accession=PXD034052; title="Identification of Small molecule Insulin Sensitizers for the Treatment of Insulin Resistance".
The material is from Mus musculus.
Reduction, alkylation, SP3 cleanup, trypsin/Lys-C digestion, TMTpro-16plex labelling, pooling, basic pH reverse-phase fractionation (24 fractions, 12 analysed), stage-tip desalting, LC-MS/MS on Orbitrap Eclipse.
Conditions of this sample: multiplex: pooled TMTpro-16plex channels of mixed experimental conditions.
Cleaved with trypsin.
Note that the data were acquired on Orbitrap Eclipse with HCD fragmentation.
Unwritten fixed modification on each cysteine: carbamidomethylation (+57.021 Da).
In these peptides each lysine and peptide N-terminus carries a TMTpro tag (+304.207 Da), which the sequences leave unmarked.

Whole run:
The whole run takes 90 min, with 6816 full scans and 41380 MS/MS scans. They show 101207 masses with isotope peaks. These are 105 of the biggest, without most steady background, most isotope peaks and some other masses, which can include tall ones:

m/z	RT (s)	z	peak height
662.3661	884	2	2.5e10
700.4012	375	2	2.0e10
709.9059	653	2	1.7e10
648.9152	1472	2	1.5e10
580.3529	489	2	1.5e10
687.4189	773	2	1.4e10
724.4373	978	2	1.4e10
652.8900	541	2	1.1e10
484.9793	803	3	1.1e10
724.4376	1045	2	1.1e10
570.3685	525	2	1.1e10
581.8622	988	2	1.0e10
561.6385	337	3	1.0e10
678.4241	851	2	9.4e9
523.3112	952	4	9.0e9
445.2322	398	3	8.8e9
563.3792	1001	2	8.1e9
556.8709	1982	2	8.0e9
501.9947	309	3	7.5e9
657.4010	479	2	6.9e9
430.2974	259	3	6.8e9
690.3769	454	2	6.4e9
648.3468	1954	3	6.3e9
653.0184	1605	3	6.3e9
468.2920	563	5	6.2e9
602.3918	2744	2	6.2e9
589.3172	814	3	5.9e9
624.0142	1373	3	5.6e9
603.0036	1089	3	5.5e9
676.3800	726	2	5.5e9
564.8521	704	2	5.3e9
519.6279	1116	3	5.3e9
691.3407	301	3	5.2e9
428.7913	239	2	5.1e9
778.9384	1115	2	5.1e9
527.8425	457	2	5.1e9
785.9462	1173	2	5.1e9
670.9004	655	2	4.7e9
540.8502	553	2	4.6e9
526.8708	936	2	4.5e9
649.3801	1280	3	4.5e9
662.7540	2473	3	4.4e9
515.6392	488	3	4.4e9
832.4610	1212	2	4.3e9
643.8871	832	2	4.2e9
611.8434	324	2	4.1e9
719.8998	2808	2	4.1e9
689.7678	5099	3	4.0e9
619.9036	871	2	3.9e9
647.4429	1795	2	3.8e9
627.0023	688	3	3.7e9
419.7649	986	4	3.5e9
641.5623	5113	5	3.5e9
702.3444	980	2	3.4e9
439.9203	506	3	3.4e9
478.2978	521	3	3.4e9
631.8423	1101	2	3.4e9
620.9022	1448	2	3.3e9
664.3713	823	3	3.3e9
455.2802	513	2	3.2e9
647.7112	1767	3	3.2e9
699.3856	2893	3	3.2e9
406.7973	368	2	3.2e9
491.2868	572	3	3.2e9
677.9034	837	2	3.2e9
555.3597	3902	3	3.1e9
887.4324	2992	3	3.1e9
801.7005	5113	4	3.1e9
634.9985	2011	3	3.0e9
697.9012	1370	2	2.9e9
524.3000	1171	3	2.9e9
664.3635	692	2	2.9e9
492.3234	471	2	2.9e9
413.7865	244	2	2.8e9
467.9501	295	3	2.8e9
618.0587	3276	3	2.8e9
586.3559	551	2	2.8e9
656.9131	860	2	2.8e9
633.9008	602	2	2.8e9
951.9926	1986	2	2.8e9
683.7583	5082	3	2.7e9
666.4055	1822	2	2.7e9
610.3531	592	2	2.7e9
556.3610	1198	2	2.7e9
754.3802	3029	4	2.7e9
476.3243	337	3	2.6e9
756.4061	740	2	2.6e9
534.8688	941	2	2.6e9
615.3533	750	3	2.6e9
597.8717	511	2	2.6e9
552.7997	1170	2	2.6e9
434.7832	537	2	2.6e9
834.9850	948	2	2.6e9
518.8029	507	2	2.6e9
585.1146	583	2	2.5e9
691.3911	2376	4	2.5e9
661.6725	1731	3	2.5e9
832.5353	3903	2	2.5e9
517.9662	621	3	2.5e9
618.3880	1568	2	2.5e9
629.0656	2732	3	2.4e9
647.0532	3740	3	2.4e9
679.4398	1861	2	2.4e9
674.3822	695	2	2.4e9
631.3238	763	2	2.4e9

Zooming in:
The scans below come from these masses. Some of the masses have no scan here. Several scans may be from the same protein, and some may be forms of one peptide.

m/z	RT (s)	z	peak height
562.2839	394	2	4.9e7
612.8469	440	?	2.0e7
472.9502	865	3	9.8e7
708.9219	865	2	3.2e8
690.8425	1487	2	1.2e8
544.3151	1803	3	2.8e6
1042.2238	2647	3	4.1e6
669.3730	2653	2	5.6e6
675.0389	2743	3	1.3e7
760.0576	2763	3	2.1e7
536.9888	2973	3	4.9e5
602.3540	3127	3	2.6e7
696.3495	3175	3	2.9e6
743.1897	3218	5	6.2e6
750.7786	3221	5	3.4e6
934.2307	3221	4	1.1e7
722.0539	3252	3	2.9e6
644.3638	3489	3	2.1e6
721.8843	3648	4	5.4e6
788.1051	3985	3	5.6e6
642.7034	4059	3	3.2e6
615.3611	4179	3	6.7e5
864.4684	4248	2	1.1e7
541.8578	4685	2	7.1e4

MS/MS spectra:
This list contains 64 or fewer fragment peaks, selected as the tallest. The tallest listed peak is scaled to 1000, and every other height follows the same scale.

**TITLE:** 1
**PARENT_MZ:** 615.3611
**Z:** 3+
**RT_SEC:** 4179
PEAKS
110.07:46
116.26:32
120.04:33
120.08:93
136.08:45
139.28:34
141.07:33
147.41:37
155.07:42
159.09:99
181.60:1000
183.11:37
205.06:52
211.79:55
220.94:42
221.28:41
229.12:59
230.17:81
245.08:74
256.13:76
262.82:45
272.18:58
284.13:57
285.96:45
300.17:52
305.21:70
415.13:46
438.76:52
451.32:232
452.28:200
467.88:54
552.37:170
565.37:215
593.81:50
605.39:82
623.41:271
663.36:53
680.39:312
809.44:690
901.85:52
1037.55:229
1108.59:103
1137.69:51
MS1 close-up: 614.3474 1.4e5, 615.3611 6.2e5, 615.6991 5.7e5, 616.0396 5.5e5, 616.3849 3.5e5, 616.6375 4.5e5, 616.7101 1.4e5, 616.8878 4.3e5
Putative peptide: FIDEIDAIATK
Assignment confidence: firm, 99%
Source protein: 26S proteasome regulatory subunit 6B (Psmc4, P54775)
Matched peaks:
120.08 → imm. F
229.12 → int. ID
245.08 → int. DE
305.21 → cleaved tag
451.32 → y1
452.28 → b1
552.37 → y2
565.37 → b2
605.39 → y3-H2O
623.41 → y3
680.39 → b3
809.44 → b4
1037.55 → b6
1108.59 → b7

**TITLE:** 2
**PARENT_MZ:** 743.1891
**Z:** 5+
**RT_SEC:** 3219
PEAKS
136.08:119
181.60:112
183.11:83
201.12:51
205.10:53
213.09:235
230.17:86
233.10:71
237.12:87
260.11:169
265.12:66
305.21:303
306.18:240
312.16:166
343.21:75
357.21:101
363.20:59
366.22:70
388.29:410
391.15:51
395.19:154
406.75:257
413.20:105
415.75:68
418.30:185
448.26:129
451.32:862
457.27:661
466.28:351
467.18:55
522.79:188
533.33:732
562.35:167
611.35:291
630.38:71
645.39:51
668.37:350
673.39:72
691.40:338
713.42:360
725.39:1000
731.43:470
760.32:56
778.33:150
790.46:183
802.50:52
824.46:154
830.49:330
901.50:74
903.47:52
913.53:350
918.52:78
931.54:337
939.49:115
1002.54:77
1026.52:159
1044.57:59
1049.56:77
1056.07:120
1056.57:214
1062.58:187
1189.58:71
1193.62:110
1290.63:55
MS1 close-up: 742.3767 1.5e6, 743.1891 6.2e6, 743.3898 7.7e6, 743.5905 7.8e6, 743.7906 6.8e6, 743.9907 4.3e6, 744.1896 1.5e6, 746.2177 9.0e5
Putative peptide: IDPTVTMMQVEEKPDVTYSDVGGCK
Assignment confidence: firm, 99%
Source protein: 26S proteasome regulatory subunit 7 (Psmc2, P46471)
Matched peaks:
136.08 → imm. Y
183.11 → int. TV-H2O
201.12 → int. TV
205.10 → int. TM-CO
213.09 → int. DP
233.10 → int. TM
237.12 → int. TY-CO
260.11 → int. MQ
265.12 → int. TY
305.21 → cleaved tag
306.18 → y2²⁺
312.16 → int. PDV
363.20 → y4²⁺
391.15 → int. MMQ
413.20 → int. DPTV
418.30 → b1
451.32 → y1
467.18 → int. TYSD
533.33 → b2
562.35 → int. EK
611.35 → y2
630.38 → b3
645.39 → int. KPD
668.37 → y3
673.39 → int. EEK-H2O
691.40 → int. EEK
713.42 → b4-H2O
725.39 → y4
731.43 → b4
790.46 → int. VEEK
802.50 → a5
824.46 → y5
830.49 → b5
913.53 → b6-H2O
931.54 → b6
939.49 → y6
1026.52 → y7
1044.57 → b7-H2O
1056.07 → b13²⁺
1056.57 → b13²⁺ iso1
1062.58 → b7
1189.58 → y8
1193.62 → b8
1290.63 → y9

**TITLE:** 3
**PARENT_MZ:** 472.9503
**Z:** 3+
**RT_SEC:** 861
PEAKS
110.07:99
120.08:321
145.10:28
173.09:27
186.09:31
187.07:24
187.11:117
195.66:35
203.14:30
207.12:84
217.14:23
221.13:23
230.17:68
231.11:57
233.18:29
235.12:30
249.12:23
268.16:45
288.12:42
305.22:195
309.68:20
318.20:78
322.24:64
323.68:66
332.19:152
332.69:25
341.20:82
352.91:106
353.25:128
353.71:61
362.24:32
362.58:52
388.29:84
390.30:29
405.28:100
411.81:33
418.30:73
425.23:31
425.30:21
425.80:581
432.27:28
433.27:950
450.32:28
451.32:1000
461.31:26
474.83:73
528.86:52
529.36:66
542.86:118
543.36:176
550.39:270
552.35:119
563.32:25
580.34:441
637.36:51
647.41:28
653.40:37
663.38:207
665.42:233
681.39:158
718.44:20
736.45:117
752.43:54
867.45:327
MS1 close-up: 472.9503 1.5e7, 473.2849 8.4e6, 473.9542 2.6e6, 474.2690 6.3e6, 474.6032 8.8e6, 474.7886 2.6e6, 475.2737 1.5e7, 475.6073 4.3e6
Putative peptide: QFTADVK
Assignment confidence: firm, 99%
Source protein: Protein SGT1 homolog (Sugt1, Q9CX34)
Matched peaks:
120.08 → imm. F
145.10 → int. TA-CO
173.09 → int. TA
187.07 → int. AD
221.13 → int. FT-CO
231.11 → int. FT-H2O
249.12 → int. FT
288.12 → int. TAD
305.22 → cleaved tag
405.28 → a1
433.27 → b1
451.32 → y1
550.39 → y2
552.35 → a2
563.32 → b2-NH3
580.34 → b2
647.41 → y3-H2O
653.40 → a3
663.38 → b3-H2O
665.42 → y3
681.39 → b3
718.44 → y4-H2O
736.45 → y4
752.43 → b4
867.45 → b5

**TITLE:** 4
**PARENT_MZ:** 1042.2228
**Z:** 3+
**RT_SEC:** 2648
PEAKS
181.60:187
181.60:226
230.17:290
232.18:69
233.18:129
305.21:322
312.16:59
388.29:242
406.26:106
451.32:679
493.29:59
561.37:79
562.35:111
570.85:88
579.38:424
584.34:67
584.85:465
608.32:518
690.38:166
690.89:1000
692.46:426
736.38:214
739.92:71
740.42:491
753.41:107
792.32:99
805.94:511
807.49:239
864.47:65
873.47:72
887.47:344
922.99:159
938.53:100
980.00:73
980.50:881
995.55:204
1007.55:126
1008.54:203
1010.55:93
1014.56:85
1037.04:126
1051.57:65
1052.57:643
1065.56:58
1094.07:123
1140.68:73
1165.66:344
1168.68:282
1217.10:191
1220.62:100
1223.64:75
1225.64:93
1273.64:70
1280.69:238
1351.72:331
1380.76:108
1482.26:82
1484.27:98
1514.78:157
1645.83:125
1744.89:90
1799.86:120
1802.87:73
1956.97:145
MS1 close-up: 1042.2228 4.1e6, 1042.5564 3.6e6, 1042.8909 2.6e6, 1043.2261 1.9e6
Putative peptide: TSDQKPDVMYADIGGMDIQK
Assignment confidence: firm, 99%
Source protein: 26S proteasome regulatory subunit 6B (Psmc4, P54775)
Matched peaks:
305.21 → cleaved tag
312.16 → int. PDV
406.26 → b1
451.32 → y1
493.29 → b2
561.37 → y2-H2O
562.35 → y2-NH3
579.38 → y2
584.85 → b5²⁺
608.32 → b3
690.89 → b7²⁺
692.46 → y3
736.38 → b4
740.42 → b8²⁺
805.94 → b9²⁺
807.49 → y4
887.47 → b10²⁺
922.99 → b11²⁺
938.53 → y5
980.50 → b12²⁺
995.55 → y6
1037.04 → b13²⁺
1052.57 → y7
1065.56 → b14²⁺
1094.07 → b15²⁺
1140.68 → a5
1165.66 → y8
1168.68 → b5
1217.10 → b17²⁺
1273.64 → b18²⁺
1280.69 → y9
1351.72 → y10
1380.76 → b7
1514.78 → y11
1645.83 → y12
1744.89 → y13
1956.97 → y15

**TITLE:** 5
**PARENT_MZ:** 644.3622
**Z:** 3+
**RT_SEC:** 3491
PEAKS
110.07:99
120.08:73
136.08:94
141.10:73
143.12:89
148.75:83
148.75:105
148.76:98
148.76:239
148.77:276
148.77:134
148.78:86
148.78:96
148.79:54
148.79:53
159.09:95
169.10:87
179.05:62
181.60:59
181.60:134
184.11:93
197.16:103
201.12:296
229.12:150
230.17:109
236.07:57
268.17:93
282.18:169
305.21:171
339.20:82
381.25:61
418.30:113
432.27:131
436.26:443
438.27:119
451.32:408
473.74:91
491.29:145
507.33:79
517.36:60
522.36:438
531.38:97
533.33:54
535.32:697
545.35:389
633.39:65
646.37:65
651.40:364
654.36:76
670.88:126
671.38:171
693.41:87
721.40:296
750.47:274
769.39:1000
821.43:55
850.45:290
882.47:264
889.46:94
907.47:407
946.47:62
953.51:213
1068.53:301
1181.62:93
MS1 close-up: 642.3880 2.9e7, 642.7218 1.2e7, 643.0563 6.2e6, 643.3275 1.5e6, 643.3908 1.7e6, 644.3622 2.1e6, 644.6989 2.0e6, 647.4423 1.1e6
Putative peptide: WYDIADLVEAK
Assignment confidence: firm, 99%
Source protein: Katanin p60 ATPase-containing subunit A1 (Katna1, Q9WV86)
Matched peaks:
136.08 → imm. Y
159.09 → imm. W
305.21 → cleaved tag
451.32 → y1
491.29 → b1
522.36 → y2
633.39 → y3-H2O
651.40 → y3
654.36 → b2
750.47 → y4
769.39 → b3
882.47 → b4
953.51 → b5
1068.53 → b6
1181.62 → b7

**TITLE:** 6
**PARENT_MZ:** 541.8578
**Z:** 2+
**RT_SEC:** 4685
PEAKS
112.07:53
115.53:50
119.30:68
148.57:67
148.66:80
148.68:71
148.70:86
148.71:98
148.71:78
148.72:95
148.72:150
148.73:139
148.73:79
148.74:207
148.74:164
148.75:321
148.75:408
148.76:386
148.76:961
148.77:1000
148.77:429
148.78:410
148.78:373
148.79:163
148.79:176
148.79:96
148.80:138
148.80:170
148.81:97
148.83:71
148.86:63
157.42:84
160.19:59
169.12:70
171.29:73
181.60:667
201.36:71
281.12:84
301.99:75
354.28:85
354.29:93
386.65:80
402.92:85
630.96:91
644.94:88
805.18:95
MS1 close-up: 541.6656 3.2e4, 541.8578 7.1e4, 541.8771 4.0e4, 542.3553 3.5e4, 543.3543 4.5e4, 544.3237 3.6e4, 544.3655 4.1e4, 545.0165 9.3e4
Putative peptide: unidentified

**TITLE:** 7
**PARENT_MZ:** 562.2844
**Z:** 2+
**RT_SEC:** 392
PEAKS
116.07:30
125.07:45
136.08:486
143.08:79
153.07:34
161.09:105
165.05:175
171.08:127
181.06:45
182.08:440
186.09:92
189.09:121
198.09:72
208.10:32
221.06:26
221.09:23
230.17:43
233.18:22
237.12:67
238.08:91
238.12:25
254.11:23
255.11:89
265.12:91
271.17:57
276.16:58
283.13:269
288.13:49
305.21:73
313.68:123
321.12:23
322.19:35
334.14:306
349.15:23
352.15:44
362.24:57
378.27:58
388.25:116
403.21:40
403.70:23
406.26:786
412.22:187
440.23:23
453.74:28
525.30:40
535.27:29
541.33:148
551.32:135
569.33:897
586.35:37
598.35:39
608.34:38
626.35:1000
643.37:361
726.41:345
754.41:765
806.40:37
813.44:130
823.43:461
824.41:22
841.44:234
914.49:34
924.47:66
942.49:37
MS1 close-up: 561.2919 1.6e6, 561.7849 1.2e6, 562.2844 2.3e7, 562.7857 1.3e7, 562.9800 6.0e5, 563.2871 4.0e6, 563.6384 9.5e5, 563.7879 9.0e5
Putative peptide: TYGQSTY
Assignment confidence: firm, 99%
Source protein: 26S proteasome regulatory subunit 7 (Psmc2, P46471)
Matched peaks:
136.08 → imm. Y
161.09 → int. ST-CO
171.08 → int. ST-H2O
182.08 → y1
186.09 → int. GQ
189.09 → int. ST
221.09 → int. YG
265.12 → y2-H2O
283.13 → y2
305.21 → cleaved tag
349.15 → int. YGQ
352.15 → y3-H2O
378.27 → a1
406.26 → b1
541.33 → a2
551.32 → b2-H2O
569.33 → b2
598.35 → a3
608.34 → b3-H2O
626.35 → b3
726.41 → a4
754.41 → b4
813.44 → a5
823.43 → b5-H2O
824.41 → b5-NH3
841.44 → b5
914.49 → a6
924.47 → b6-H2O
942.49 → b6

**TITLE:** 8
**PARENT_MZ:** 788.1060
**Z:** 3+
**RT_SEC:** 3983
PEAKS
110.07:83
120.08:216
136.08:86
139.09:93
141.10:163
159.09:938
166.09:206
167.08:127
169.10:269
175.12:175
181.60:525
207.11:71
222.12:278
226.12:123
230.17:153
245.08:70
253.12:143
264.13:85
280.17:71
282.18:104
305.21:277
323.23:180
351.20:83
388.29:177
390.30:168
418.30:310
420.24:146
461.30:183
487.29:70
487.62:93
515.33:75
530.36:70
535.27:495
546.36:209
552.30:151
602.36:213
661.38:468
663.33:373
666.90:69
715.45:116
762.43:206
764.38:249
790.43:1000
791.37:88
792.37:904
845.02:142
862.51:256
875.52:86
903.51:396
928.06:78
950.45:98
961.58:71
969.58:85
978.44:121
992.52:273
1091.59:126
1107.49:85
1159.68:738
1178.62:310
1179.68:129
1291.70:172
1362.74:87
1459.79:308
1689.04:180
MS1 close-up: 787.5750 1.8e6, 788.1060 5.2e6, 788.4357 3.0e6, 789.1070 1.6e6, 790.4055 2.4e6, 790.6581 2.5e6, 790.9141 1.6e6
Putative peptide: IQDEIPALSVSRPQTGLSF
Assignment confidence: firm, 99%
Source protein: 26S proteasome regulatory subunit 6B (Psmc4, P54775)
Matched peaks:
120.08 → imm. F
166.09 → y1
253.12 → y2
282.18 → int. IPA
305.21 → cleaved tag
390.30 → a1
418.30 → b1
546.36 → b2
661.38 → b3
762.43 → a4
790.43 → b4
875.52 → a5
903.51 → b5
992.52 → y9
1091.59 → y10
1178.62 → y11
1291.70 → y12
1362.74 → y13
1459.79 → y14

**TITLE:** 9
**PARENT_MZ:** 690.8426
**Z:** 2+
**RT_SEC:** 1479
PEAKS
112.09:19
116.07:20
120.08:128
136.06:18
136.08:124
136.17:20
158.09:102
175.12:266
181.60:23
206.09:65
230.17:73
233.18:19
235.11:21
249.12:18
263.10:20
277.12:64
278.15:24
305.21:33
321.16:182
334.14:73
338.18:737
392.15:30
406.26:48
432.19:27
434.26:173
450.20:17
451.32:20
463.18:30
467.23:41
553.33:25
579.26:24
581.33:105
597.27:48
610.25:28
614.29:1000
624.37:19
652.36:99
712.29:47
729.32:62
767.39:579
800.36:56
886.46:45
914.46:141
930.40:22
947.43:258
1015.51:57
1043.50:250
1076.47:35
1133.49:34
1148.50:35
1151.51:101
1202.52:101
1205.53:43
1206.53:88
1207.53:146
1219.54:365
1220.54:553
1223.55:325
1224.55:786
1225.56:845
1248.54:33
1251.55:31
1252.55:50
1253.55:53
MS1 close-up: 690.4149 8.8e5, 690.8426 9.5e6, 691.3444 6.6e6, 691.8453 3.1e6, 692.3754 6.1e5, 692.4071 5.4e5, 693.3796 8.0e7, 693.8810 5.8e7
Putative peptide: EFADFEYR
Assignment confidence: firm, 99%
Source protein: Protein LSM14 homolog A (Lsm14a, Q8K2F8)
Matched peaks:
112.09 → imm. R-NH3
120.08 → imm. F
136.08 → imm. Y
158.09 → y1-NH3
175.12 → y1
235.11 → int. DF-CO
249.12 → int. FE-CO
263.10 → int. DF
277.12 → int. FE
305.21 → cleaved tag
321.16 → y2-NH3
334.14 → int. FAD
338.18 → y2
392.15 → int. DFE
406.26 → a1
434.26 → b1
450.20 → y3-NH3
463.18 → int. ADFE
467.23 → y3
553.33 → a2
581.33 → b2
597.27 → y4-NH3
614.29 → y4
624.37 → a3
652.36 → b3
712.29 → y5-NH3
729.32 → y5
767.39 → b4
800.36 → y6
886.46 → a5
914.46 → b5
930.40 → y7-NH3
947.43 → y7
1015.51 → a6
1043.50 → b6

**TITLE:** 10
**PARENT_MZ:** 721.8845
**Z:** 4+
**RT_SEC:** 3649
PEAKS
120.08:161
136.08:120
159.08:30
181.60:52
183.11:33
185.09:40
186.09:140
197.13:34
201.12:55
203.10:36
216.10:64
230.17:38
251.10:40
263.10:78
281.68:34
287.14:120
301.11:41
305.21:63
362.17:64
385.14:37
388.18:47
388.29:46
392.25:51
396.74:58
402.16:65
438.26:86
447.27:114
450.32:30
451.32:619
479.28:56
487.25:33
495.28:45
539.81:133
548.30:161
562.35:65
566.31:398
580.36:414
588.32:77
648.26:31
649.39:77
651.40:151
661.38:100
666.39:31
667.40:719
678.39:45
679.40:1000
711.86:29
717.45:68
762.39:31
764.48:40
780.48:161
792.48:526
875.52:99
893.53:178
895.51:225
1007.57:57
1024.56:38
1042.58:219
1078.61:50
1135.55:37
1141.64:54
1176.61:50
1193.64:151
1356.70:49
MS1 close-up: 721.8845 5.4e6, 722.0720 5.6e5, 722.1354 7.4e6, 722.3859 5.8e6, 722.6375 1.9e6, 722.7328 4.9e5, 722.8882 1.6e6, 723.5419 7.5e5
Putative peptide: SSSLLTNADYTTGQVFDLSEK
Assignment confidence: firm, 99%
Source protein: COP9 signalosome complex subunit 5 (Cops5, O35864)
Matched peaks:
120.08 → imm. F
136.08 → imm. Y
159.08 → int. TG
183.11 → int. SL-H2O
185.09 → int. TT-H2O
186.09 → int. NA
201.12 → int. SL
203.10 → int. TT
216.10 → int. TN
263.10 → int. FD
281.68 → y2-H2O²⁺
287.14 → int. TNA
301.11 → int. NAD
305.21 → cleaved tag
362.17 → int. VFD
388.18 → int. TTGQ
392.25 → b1
402.16 → int. TNAD
451.32 → y1
479.28 → b2
548.30 → b3-H2O
562.35 → y2-H2O
566.31 → b3
580.36 → y2
649.39 → y3-H2O
651.40 → a4
661.38 → b4-H2O
667.40 → y3
679.40 → b4
764.48 → a5
780.48 → y4
792.48 → b5
875.52 → b6-H2O
893.53 → b6
895.51 → y5
1007.57 → b7
1024.56 → y6-H2O
1042.58 → y6
1078.61 → b8
1141.64 → y7
1176.61 → b9-NH3
1193.64 → b9
1356.70 → b10

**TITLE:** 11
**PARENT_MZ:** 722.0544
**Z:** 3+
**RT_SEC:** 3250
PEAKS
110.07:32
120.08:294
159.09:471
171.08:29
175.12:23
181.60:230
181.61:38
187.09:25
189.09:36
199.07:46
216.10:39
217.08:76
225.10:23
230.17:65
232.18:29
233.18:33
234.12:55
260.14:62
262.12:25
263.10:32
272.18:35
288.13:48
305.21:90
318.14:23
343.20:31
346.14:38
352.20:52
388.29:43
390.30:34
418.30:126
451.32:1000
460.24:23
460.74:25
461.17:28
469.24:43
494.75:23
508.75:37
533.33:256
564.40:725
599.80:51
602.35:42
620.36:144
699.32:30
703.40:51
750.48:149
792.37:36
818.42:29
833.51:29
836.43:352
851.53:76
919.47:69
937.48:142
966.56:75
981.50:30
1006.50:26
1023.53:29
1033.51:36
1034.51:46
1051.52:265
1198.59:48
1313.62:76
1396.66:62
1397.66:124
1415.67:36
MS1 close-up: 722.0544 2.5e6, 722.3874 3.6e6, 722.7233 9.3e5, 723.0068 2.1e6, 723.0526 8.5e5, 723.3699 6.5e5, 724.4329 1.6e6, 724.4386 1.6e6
Putative peptide: LDSTDTNFDTWIK
Assignment confidence: firm, 99%
Source protein: Protein SGT1 homolog (Sugt1, Q9CX34)
Matched peaks:
120.08 → imm. F
159.09 → imm. W
171.08 → int. ST-H2O
189.09 → int. ST
199.07 → int. TD-H2O
216.10 → int. TN
217.08 → int. TD
234.12 → int. NF-CO
260.14 → int. TW-CO
262.12 → int. NF
263.10 → int. FD
288.13 → int. TW
305.21 → cleaved tag
390.30 → a1
418.30 → b1
451.32 → y1
533.33 → b2
564.40 → y2
602.35 → b3-H2O
620.36 → b3
703.40 → b4-H2O
750.48 → y3
818.42 → b5-H2O
836.43 → b5
851.53 → y4
919.47 → b6-H2O
937.48 → b6
966.56 → y5
1023.53 → a7
1033.51 → b7-H2O
1034.51 → b7-H2O iso1
1051.52 → b7
1198.59 → b8
1313.62 → b9
1396.66 → b10-H2O

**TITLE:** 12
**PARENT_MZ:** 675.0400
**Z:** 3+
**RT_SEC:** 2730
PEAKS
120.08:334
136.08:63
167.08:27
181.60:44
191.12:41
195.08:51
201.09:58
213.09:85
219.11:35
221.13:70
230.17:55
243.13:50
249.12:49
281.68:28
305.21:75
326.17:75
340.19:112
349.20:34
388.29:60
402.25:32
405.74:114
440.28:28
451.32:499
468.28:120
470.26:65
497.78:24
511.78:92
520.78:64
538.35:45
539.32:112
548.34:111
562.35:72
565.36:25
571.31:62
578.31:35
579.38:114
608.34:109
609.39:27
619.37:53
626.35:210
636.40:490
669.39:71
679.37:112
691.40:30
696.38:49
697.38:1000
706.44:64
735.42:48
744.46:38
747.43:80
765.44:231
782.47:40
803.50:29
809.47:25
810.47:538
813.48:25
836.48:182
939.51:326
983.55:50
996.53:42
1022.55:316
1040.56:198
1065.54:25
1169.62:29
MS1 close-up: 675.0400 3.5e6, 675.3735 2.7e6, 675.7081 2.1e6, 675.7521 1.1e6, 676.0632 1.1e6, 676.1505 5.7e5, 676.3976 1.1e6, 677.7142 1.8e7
Putative peptide: YASALETFAEGQK
Assignment confidence: firm, 99%
Source protein: Protein SGT1 homolog (Sugt1, Q9CX34)
Matched peaks:
120.08 → imm. F
136.08 → imm. Y
191.12 → int. FA-CO
201.09 → int. AE
219.11 → int. FA
221.13 → int. TF-CO
243.13 → int. LE
249.12 → int. TF
281.68 → y2-NH3²⁺
305.21 → cleaved tag
440.28 → a1
451.32 → y1
468.28 → b1
539.32 → b2
562.35 → y2-NH3
579.38 → y2
608.34 → b3-H2O
619.37 → y3-NH3
626.35 → b3
636.40 → y3
669.39 → a4
679.37 → b4-H2O
697.38 → b4
747.43 → y4-H2O
765.44 → y4
782.47 → a5
810.47 → b5
836.48 → y5
939.51 → b6
983.55 → y6
1022.55 → b7-H2O
1040.56 → b7
1169.62 → b8-H2O

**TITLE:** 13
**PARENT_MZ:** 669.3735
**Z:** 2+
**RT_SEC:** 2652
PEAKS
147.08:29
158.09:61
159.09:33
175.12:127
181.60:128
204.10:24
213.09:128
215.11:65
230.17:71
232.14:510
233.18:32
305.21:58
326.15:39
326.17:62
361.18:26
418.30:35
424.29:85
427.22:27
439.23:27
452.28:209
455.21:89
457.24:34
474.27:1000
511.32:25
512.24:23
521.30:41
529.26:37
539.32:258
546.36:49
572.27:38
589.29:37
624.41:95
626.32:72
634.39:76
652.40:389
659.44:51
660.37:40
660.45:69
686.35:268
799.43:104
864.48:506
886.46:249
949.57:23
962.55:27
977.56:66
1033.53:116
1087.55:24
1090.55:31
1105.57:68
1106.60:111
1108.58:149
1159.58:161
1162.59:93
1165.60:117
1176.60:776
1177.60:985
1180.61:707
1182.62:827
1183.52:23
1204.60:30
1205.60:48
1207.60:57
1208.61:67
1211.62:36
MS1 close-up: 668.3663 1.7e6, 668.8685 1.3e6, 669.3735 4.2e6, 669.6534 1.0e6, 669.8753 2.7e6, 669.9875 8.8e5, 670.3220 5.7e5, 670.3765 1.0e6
Putative peptide: FSLPDLEGR
Assignment confidence: firm, 99%
Source protein: 26S proteasome regulatory subunit 7 (Psmc2, P46471)
Matched peaks:
158.09 → y1-NH3
175.12 → y1
213.09 → int. PD
215.11 → y2-NH3
232.14 → y2
305.21 → cleaved tag
326.17 → int. LPD
361.18 → y3
424.29 → a1
452.28 → b1
455.21 → int. PDLE
457.24 → y4-NH3
474.27 → y4
511.32 → a2
512.24 → int. PDLEG
521.30 → b2-H2O
539.32 → b2
572.27 → y5-NH3
589.29 → y5
624.41 → a3
634.39 → b3-H2O
652.40 → b3
660.37 → precursor-H2O²⁺
686.35 → y6
799.43 → y7
864.48 → b5
886.46 → y8
949.57 → a6
977.56 → b6
1106.60 → b7

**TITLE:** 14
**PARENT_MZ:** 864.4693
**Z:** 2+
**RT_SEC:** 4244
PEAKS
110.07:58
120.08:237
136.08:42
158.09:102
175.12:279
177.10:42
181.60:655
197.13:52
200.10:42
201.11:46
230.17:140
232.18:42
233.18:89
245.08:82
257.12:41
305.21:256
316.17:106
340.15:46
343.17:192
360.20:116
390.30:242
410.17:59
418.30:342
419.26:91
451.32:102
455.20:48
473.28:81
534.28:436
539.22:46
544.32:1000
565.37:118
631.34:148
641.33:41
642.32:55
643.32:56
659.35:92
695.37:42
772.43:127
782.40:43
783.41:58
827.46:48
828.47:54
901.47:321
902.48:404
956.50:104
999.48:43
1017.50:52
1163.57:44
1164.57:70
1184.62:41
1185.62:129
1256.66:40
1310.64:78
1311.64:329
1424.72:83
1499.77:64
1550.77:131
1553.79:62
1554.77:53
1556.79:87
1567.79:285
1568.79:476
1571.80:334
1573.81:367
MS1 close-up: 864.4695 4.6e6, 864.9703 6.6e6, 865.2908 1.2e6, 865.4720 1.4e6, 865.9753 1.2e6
Putative peptide: IFFDEIDAIGGAR
Assignment confidence: firm, 99%
Source protein: 26S proteasome regulatory subunit 7 (Psmc2, P46471)
Matched peaks:
120.08 → imm. F
158.09 → y1-NH3
175.12 → y1
305.21 → cleaved tag
343.17 → y4-NH3
360.20 → y4
390.30 → a1
410.17 → int. FFD
418.30 → b1
473.28 → y5
539.22 → int. FFDE
544.32 → y6
565.37 → b2
641.33 → y7-H2O
642.32 → y7-NH3
659.35 → y7
772.43 → y8
827.46 → b4
901.47 → y9
956.50 → b5
999.48 → y10-NH3
1163.57 → y11
1184.62 → b7
1310.64 → y12

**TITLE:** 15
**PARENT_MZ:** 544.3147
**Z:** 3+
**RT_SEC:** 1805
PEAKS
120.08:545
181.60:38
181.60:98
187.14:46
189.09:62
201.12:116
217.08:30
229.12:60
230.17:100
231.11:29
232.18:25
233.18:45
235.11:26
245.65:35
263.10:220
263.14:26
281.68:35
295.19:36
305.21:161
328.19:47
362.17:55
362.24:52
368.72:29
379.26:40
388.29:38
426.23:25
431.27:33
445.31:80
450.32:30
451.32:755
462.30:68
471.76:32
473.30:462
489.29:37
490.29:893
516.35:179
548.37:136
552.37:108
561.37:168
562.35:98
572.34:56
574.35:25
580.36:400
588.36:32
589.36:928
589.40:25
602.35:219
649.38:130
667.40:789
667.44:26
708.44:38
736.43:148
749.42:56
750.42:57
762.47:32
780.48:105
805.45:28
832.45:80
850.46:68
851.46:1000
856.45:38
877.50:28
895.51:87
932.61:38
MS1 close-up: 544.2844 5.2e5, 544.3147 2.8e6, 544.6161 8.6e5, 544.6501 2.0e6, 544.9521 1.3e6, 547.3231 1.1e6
Compared with scan 10, the neutral mass is about 1253.59 Da lighter. Recurring here: that scan's y1, y2, y3, y4 and y5.
Putative peptide: GQVFDLSEK
Assignment confidence: firm, 99%
Source protein: COP9 signalosome complex subunit 5 (Cops5, O35864)
Matched peaks:
120.08 → imm. F
189.09 → int. SE-CO
201.12 → int. LS
217.08 → int. SE
229.12 → int. DL
235.11 → int. FD-CO
263.10 → int. FD
281.68 → y2-H2O²⁺
305.21 → cleaved tag
362.17 → int. VFD
362.24 → b1
451.32 → y1
462.30 → a2
490.29 → b2
561.37 → a3
562.35 → y2-H2O
572.34 → b3-NH3
580.36 → y2
589.36 → b3
649.38 → y3-H2O
667.40 → y3
708.44 → a4
736.43 → b4
762.47 → y4-H2O
780.48 → y4
851.46 → b5
877.50 → y5-H2O
895.51 → y5

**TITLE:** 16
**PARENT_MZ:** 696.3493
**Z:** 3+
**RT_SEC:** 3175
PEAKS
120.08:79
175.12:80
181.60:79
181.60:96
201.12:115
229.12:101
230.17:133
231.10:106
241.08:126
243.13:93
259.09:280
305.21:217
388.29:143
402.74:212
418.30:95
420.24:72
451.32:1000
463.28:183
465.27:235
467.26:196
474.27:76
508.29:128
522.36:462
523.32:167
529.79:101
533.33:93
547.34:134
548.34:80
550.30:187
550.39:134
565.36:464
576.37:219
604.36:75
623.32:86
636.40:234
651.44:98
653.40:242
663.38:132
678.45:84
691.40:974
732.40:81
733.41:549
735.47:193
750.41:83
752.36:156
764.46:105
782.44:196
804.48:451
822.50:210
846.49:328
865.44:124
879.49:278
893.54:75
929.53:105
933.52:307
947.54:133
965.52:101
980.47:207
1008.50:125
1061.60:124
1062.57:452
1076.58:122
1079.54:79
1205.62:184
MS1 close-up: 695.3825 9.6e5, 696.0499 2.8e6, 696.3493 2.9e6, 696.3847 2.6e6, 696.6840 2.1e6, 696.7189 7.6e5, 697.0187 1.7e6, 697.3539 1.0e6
Putative peptide: MNLSEEVDLEDYVAR
Assignment confidence: good, 90%
Source protein: 26S proteasome regulatory subunit 6B (Psmc4, P54775)
Matched peaks:
175.12 → y1
305.21 → cleaved tag
508.29 → y4
550.30 → b2
623.32 → y5
663.38 → b3
732.40 → b4-H2O
750.41 → b4
752.36 → y6
865.44 → y7
980.47 → y8
1008.50 → b6
1079.54 → y9

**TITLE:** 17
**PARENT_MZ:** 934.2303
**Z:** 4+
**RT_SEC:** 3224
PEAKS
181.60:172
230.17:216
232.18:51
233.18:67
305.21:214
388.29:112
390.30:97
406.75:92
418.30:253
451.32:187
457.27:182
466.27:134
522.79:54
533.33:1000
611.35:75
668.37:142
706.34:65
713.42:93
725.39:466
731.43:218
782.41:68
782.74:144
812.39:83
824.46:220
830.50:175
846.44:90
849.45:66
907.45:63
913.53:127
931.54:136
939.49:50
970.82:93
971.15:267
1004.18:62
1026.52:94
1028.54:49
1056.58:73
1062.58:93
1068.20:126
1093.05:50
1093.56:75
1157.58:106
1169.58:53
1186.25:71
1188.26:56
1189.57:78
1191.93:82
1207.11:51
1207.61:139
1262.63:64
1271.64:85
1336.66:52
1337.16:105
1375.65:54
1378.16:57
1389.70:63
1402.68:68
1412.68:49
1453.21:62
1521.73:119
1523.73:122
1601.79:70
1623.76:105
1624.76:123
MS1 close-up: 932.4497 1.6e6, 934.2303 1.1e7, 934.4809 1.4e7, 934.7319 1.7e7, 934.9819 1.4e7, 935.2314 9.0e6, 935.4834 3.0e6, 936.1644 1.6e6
Relative to scan 2, the neutral mass is about 21.98 Da heavier. The peaks in common include scan 2's b7, y1, y2, y3, y4, y5, y6 and y7.
Putative peptide: IDPTVTMMQVEEKPDVTYSDVGGCK with a sodium ion in place of a proton (+21.982 Da) (unlocalised)
Assignment confidence: good, 90%
Source protein: 26S proteasome regulatory subunit 7 (Psmc2, P46471)
Matched peaks:
305.21 → cleaved tag
390.30 → a1
418.30 → b1
451.32 → y1
533.33 → b2
611.35 → y2
668.37 → y3
713.42 → b4-H2O
725.39 → y4
731.43 → b4
812.39 → y12²⁺
824.46 → y5
830.50 → b5
913.53 → b6-H2O
931.54 → b6
939.49 → y6
1026.52 → y7
1028.54 → y13²⁺
1062.58 → b7
1093.05 → y14²⁺
1093.56 → y14²⁺ iso1
1157.58 → y15²⁺
1207.11 → y16²⁺
1207.61 → y16²⁺ iso1
1262.63 → y17-NH3²⁺
1336.66 → y18²⁺
1337.16 → y18²⁺ iso1
1389.70 → y10
1623.76 → y12
1624.76 → y12 iso1

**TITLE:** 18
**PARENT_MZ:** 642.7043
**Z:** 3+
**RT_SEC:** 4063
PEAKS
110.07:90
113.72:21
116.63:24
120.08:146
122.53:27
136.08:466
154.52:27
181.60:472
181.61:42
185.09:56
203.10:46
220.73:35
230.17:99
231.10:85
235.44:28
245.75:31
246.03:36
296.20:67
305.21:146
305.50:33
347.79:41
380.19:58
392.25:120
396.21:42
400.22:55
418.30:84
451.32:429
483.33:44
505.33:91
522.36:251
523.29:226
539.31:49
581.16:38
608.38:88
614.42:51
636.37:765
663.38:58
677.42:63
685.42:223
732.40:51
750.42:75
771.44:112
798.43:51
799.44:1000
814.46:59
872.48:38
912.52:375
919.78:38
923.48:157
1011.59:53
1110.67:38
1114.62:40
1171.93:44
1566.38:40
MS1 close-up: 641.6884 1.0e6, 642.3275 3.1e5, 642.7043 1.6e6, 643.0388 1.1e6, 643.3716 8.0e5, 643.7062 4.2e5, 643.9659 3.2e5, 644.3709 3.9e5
Putative peptide: SMLYLVTEYAK
Assignment confidence: firm, 99%
Source protein: Serine/threonine-protein kinase SIK2 (Sik2, Q8CFH6)
Matched peaks:
136.08 → imm. Y
203.10 → int. TE-CO
231.10 → int. TE
305.21 → cleaved tag
392.25 → b1
451.32 → y1
505.33 → y2-NH3
522.36 → y2
523.29 → b2
608.38 → a3
636.37 → b3
685.42 → y3
771.44 → a4
799.44 → b4
814.46 → y4
912.52 → b5
1011.59 → b6

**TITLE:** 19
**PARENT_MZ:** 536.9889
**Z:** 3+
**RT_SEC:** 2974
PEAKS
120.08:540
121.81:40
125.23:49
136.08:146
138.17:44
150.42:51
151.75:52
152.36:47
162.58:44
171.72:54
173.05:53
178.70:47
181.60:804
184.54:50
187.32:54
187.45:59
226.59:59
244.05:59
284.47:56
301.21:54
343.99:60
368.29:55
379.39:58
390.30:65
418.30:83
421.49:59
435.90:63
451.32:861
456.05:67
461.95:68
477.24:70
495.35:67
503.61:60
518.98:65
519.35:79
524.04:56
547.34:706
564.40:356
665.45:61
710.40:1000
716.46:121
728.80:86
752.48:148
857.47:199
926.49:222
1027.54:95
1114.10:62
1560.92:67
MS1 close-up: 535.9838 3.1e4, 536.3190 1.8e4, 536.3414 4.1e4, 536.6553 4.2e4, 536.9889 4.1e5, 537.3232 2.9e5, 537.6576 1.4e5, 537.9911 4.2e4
Putative peptide: LEYFSTLK
Assignment confidence: firm, 99%
Source protein: Geranylgeranyl transferase type-2 subunit alpha (Rabggta, Q9JHK4)
Matched peaks:
120.08 → imm. F
136.08 → imm. Y
390.30 → a1
418.30 → b1
451.32 → y1
519.35 → a2
547.34 → b2
564.40 → y2
665.45 → y3
710.40 → b3
752.48 → y4
857.47 → b4
926.49 → b5-H2O
1027.54 → b6-H2O

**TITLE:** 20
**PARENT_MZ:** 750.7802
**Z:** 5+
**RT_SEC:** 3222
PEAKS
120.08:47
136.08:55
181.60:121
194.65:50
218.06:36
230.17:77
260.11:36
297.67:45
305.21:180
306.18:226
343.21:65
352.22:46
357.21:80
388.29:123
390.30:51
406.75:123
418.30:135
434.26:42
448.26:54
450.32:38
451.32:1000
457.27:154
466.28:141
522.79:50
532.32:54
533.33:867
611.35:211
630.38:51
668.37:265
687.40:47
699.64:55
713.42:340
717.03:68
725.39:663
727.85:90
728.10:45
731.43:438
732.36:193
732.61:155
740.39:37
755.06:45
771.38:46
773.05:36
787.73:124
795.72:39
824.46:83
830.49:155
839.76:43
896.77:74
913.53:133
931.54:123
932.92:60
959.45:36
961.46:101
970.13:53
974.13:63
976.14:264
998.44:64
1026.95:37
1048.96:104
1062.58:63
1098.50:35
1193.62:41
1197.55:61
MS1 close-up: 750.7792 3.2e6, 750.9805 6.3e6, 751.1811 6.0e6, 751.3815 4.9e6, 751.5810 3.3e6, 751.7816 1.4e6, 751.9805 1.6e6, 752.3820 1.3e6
Relative to scan 2, this peptide measures about 37.96 Da heavier. The peaks in common include that scan's b7, b8, y1, y2, y2²⁺, y3, y4 and y5.
Putative peptide: IDPTVTMMQVEEKPDVTYSDVGGCK and a potassium ion in place of a proton (+37.956 Da), position not fixed by the fragments
Assignment confidence: good, 90%
Source protein: 26S proteasome regulatory subunit 7 (Psmc2, P46471)
Matched peaks:
136.08 → imm. Y
218.06 → int. GC
260.11 → int. MQ
297.67 → y2-NH3²⁺
305.21 → cleaved tag
306.18 → y2²⁺
390.30 → a1
418.30 → b1
451.32 → y1
533.33 → b2
611.35 → y2
630.38 → b3
668.37 → y3
713.42 → b4-H2O
725.39 → y4
731.43 → b4
824.46 → y5
830.49 → b5
896.77 → y18³⁺
913.53 → b6-H2O
931.54 → b6
974.13 → y20³⁺
1062.58 → b7
1193.62 → b8

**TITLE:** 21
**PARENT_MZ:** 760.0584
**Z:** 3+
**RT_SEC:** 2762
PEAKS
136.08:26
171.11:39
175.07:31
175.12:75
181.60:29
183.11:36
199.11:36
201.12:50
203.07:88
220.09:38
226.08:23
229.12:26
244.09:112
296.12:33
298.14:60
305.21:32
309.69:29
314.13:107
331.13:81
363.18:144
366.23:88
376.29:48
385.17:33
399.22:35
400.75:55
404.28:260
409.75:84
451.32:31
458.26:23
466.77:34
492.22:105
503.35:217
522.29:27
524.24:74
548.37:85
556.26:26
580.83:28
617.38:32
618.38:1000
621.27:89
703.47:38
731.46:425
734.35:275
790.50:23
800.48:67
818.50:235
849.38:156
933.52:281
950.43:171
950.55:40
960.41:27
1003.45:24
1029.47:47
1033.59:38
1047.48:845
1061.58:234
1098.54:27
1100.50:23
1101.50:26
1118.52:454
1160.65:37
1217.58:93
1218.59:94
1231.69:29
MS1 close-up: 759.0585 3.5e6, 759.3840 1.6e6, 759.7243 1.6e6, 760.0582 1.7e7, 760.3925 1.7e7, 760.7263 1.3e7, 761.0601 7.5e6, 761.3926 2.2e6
Putative peptide: VVDLSDQVAPTDIEEGMR
Assignment confidence: firm, 99%
Source protein: 26S proteasome regulatory subunit 7 (Psmc2, P46471)
Matched peaks:
171.11 → int. VA
175.07 → int. SD-CO
175.12 → y1
183.11 → int. LS-H2O
199.11 → int. PT
201.12 → int. LS
203.07 → int. SD
229.12 → int. DL
244.09 → int. DQ
296.12 → int. PTD-H2O
305.21 → cleaved tag
314.13 → int. PTD
331.13 → int. SDQ
363.18 → y3
376.29 → a1
385.17 → int. APTD
404.28 → b1
492.22 → y4
503.35 → b2
524.24 → y9²⁺
556.26 → int. PTDIE
618.38 → b3
621.27 → y5
703.47 → a4
731.46 → b4
734.35 → y6
790.50 → a5
800.48 → b5-H2O
818.50 → b5
849.38 → y7
933.52 → b6
950.43 → y8
1029.47 → y9-H2O
1033.59 → a7
1047.48 → y9
1061.58 → b7
1100.50 → y10-H2O
1101.50 → y10-H2O iso1
1118.52 → y10
1160.65 → b8
1217.58 → y11
1218.59 → y11 iso1
1231.69 → b9

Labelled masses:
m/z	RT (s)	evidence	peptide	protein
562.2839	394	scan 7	TYGQSTY	Psmc2
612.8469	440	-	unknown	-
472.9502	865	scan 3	QFTADVK	Sugt1
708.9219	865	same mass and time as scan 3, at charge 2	QFTADVK	Sugt1
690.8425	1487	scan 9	EFADFEYR	Lsm14a
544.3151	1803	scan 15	GQVFDLSEK	Cops5
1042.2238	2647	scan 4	TSDQKPDVMYADIGGMDIQK	Psmc4
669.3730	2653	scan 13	FSLPDLEGR	Psmc2
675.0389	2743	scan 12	YASALETFAEGQK	Sugt1
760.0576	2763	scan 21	VVDLSDQVAPTDIEEGMR	Psmc2
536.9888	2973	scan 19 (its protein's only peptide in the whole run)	LEYFSTLK	Rabggta (rests on one peptide)
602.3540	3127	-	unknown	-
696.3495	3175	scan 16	MNLSEEVDLEDYVAR	Psmc4
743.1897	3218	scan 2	IDPTVTMMQVEEKPDVTYSDVGGCK	Psmc2
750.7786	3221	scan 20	IDPTVTMMQVEEKPDVTYSDVGGCK and a potassium ion in place of a proton (+37.956 Da), position not fixed by the fragments	Psmc2
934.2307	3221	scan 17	IDPTVTMMQVEEKPDVTYSDVGGCK plus a sodium ion in place of a proton (+21.982 Da), site not determined	Psmc2
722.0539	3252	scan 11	LDSTDTNFDTWIK	Sugt1
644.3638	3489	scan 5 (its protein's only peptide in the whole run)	WYDIADLVEAK	Katna1 (rests on one peptide)
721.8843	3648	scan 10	SSSLLTNADYTTGQVFDLSEK	Cops5
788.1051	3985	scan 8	IQDEIPALSVSRPQTGLSF	Psmc4
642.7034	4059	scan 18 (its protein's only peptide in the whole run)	SMLYLVTEYAK	Sik2 (rests on one peptide)
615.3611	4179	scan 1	FIDEIDAIATK	Psmc4
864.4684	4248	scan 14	IFFDEIDAIGGAR	Psmc2
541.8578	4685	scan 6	unknown	-

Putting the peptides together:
- Scans 1, 4, 8 and 16: 4 peptides of 26S proteasome regulatory subunit 6B (Psmc4, P54775). These scans cover residues 11-29, 155-174, 263-273 and 352-366 of its 418 residues.
- Scans 2, 7, 13, 14, 17, 20 and 21: 5 peptides of 26S proteasome regulatory subunit 7 (Psmc2, P46471). These scans cover residues 35-41, 122-139, 157-181, 272-284 and 343-351 of its 433 residues.
- Scans 3, 11 and 12: 3 peptides of Protein SGT1 homolog (Sugt1, Q9CX34). These scans cover residues 95-120 and 239-245 of its 336 residues.
- Scans 10 and 15: 2 peptides of COP9 signalosome complex subunit 5 (Cops5, O35864). These scans cover residues 252-272 of its 334 residues.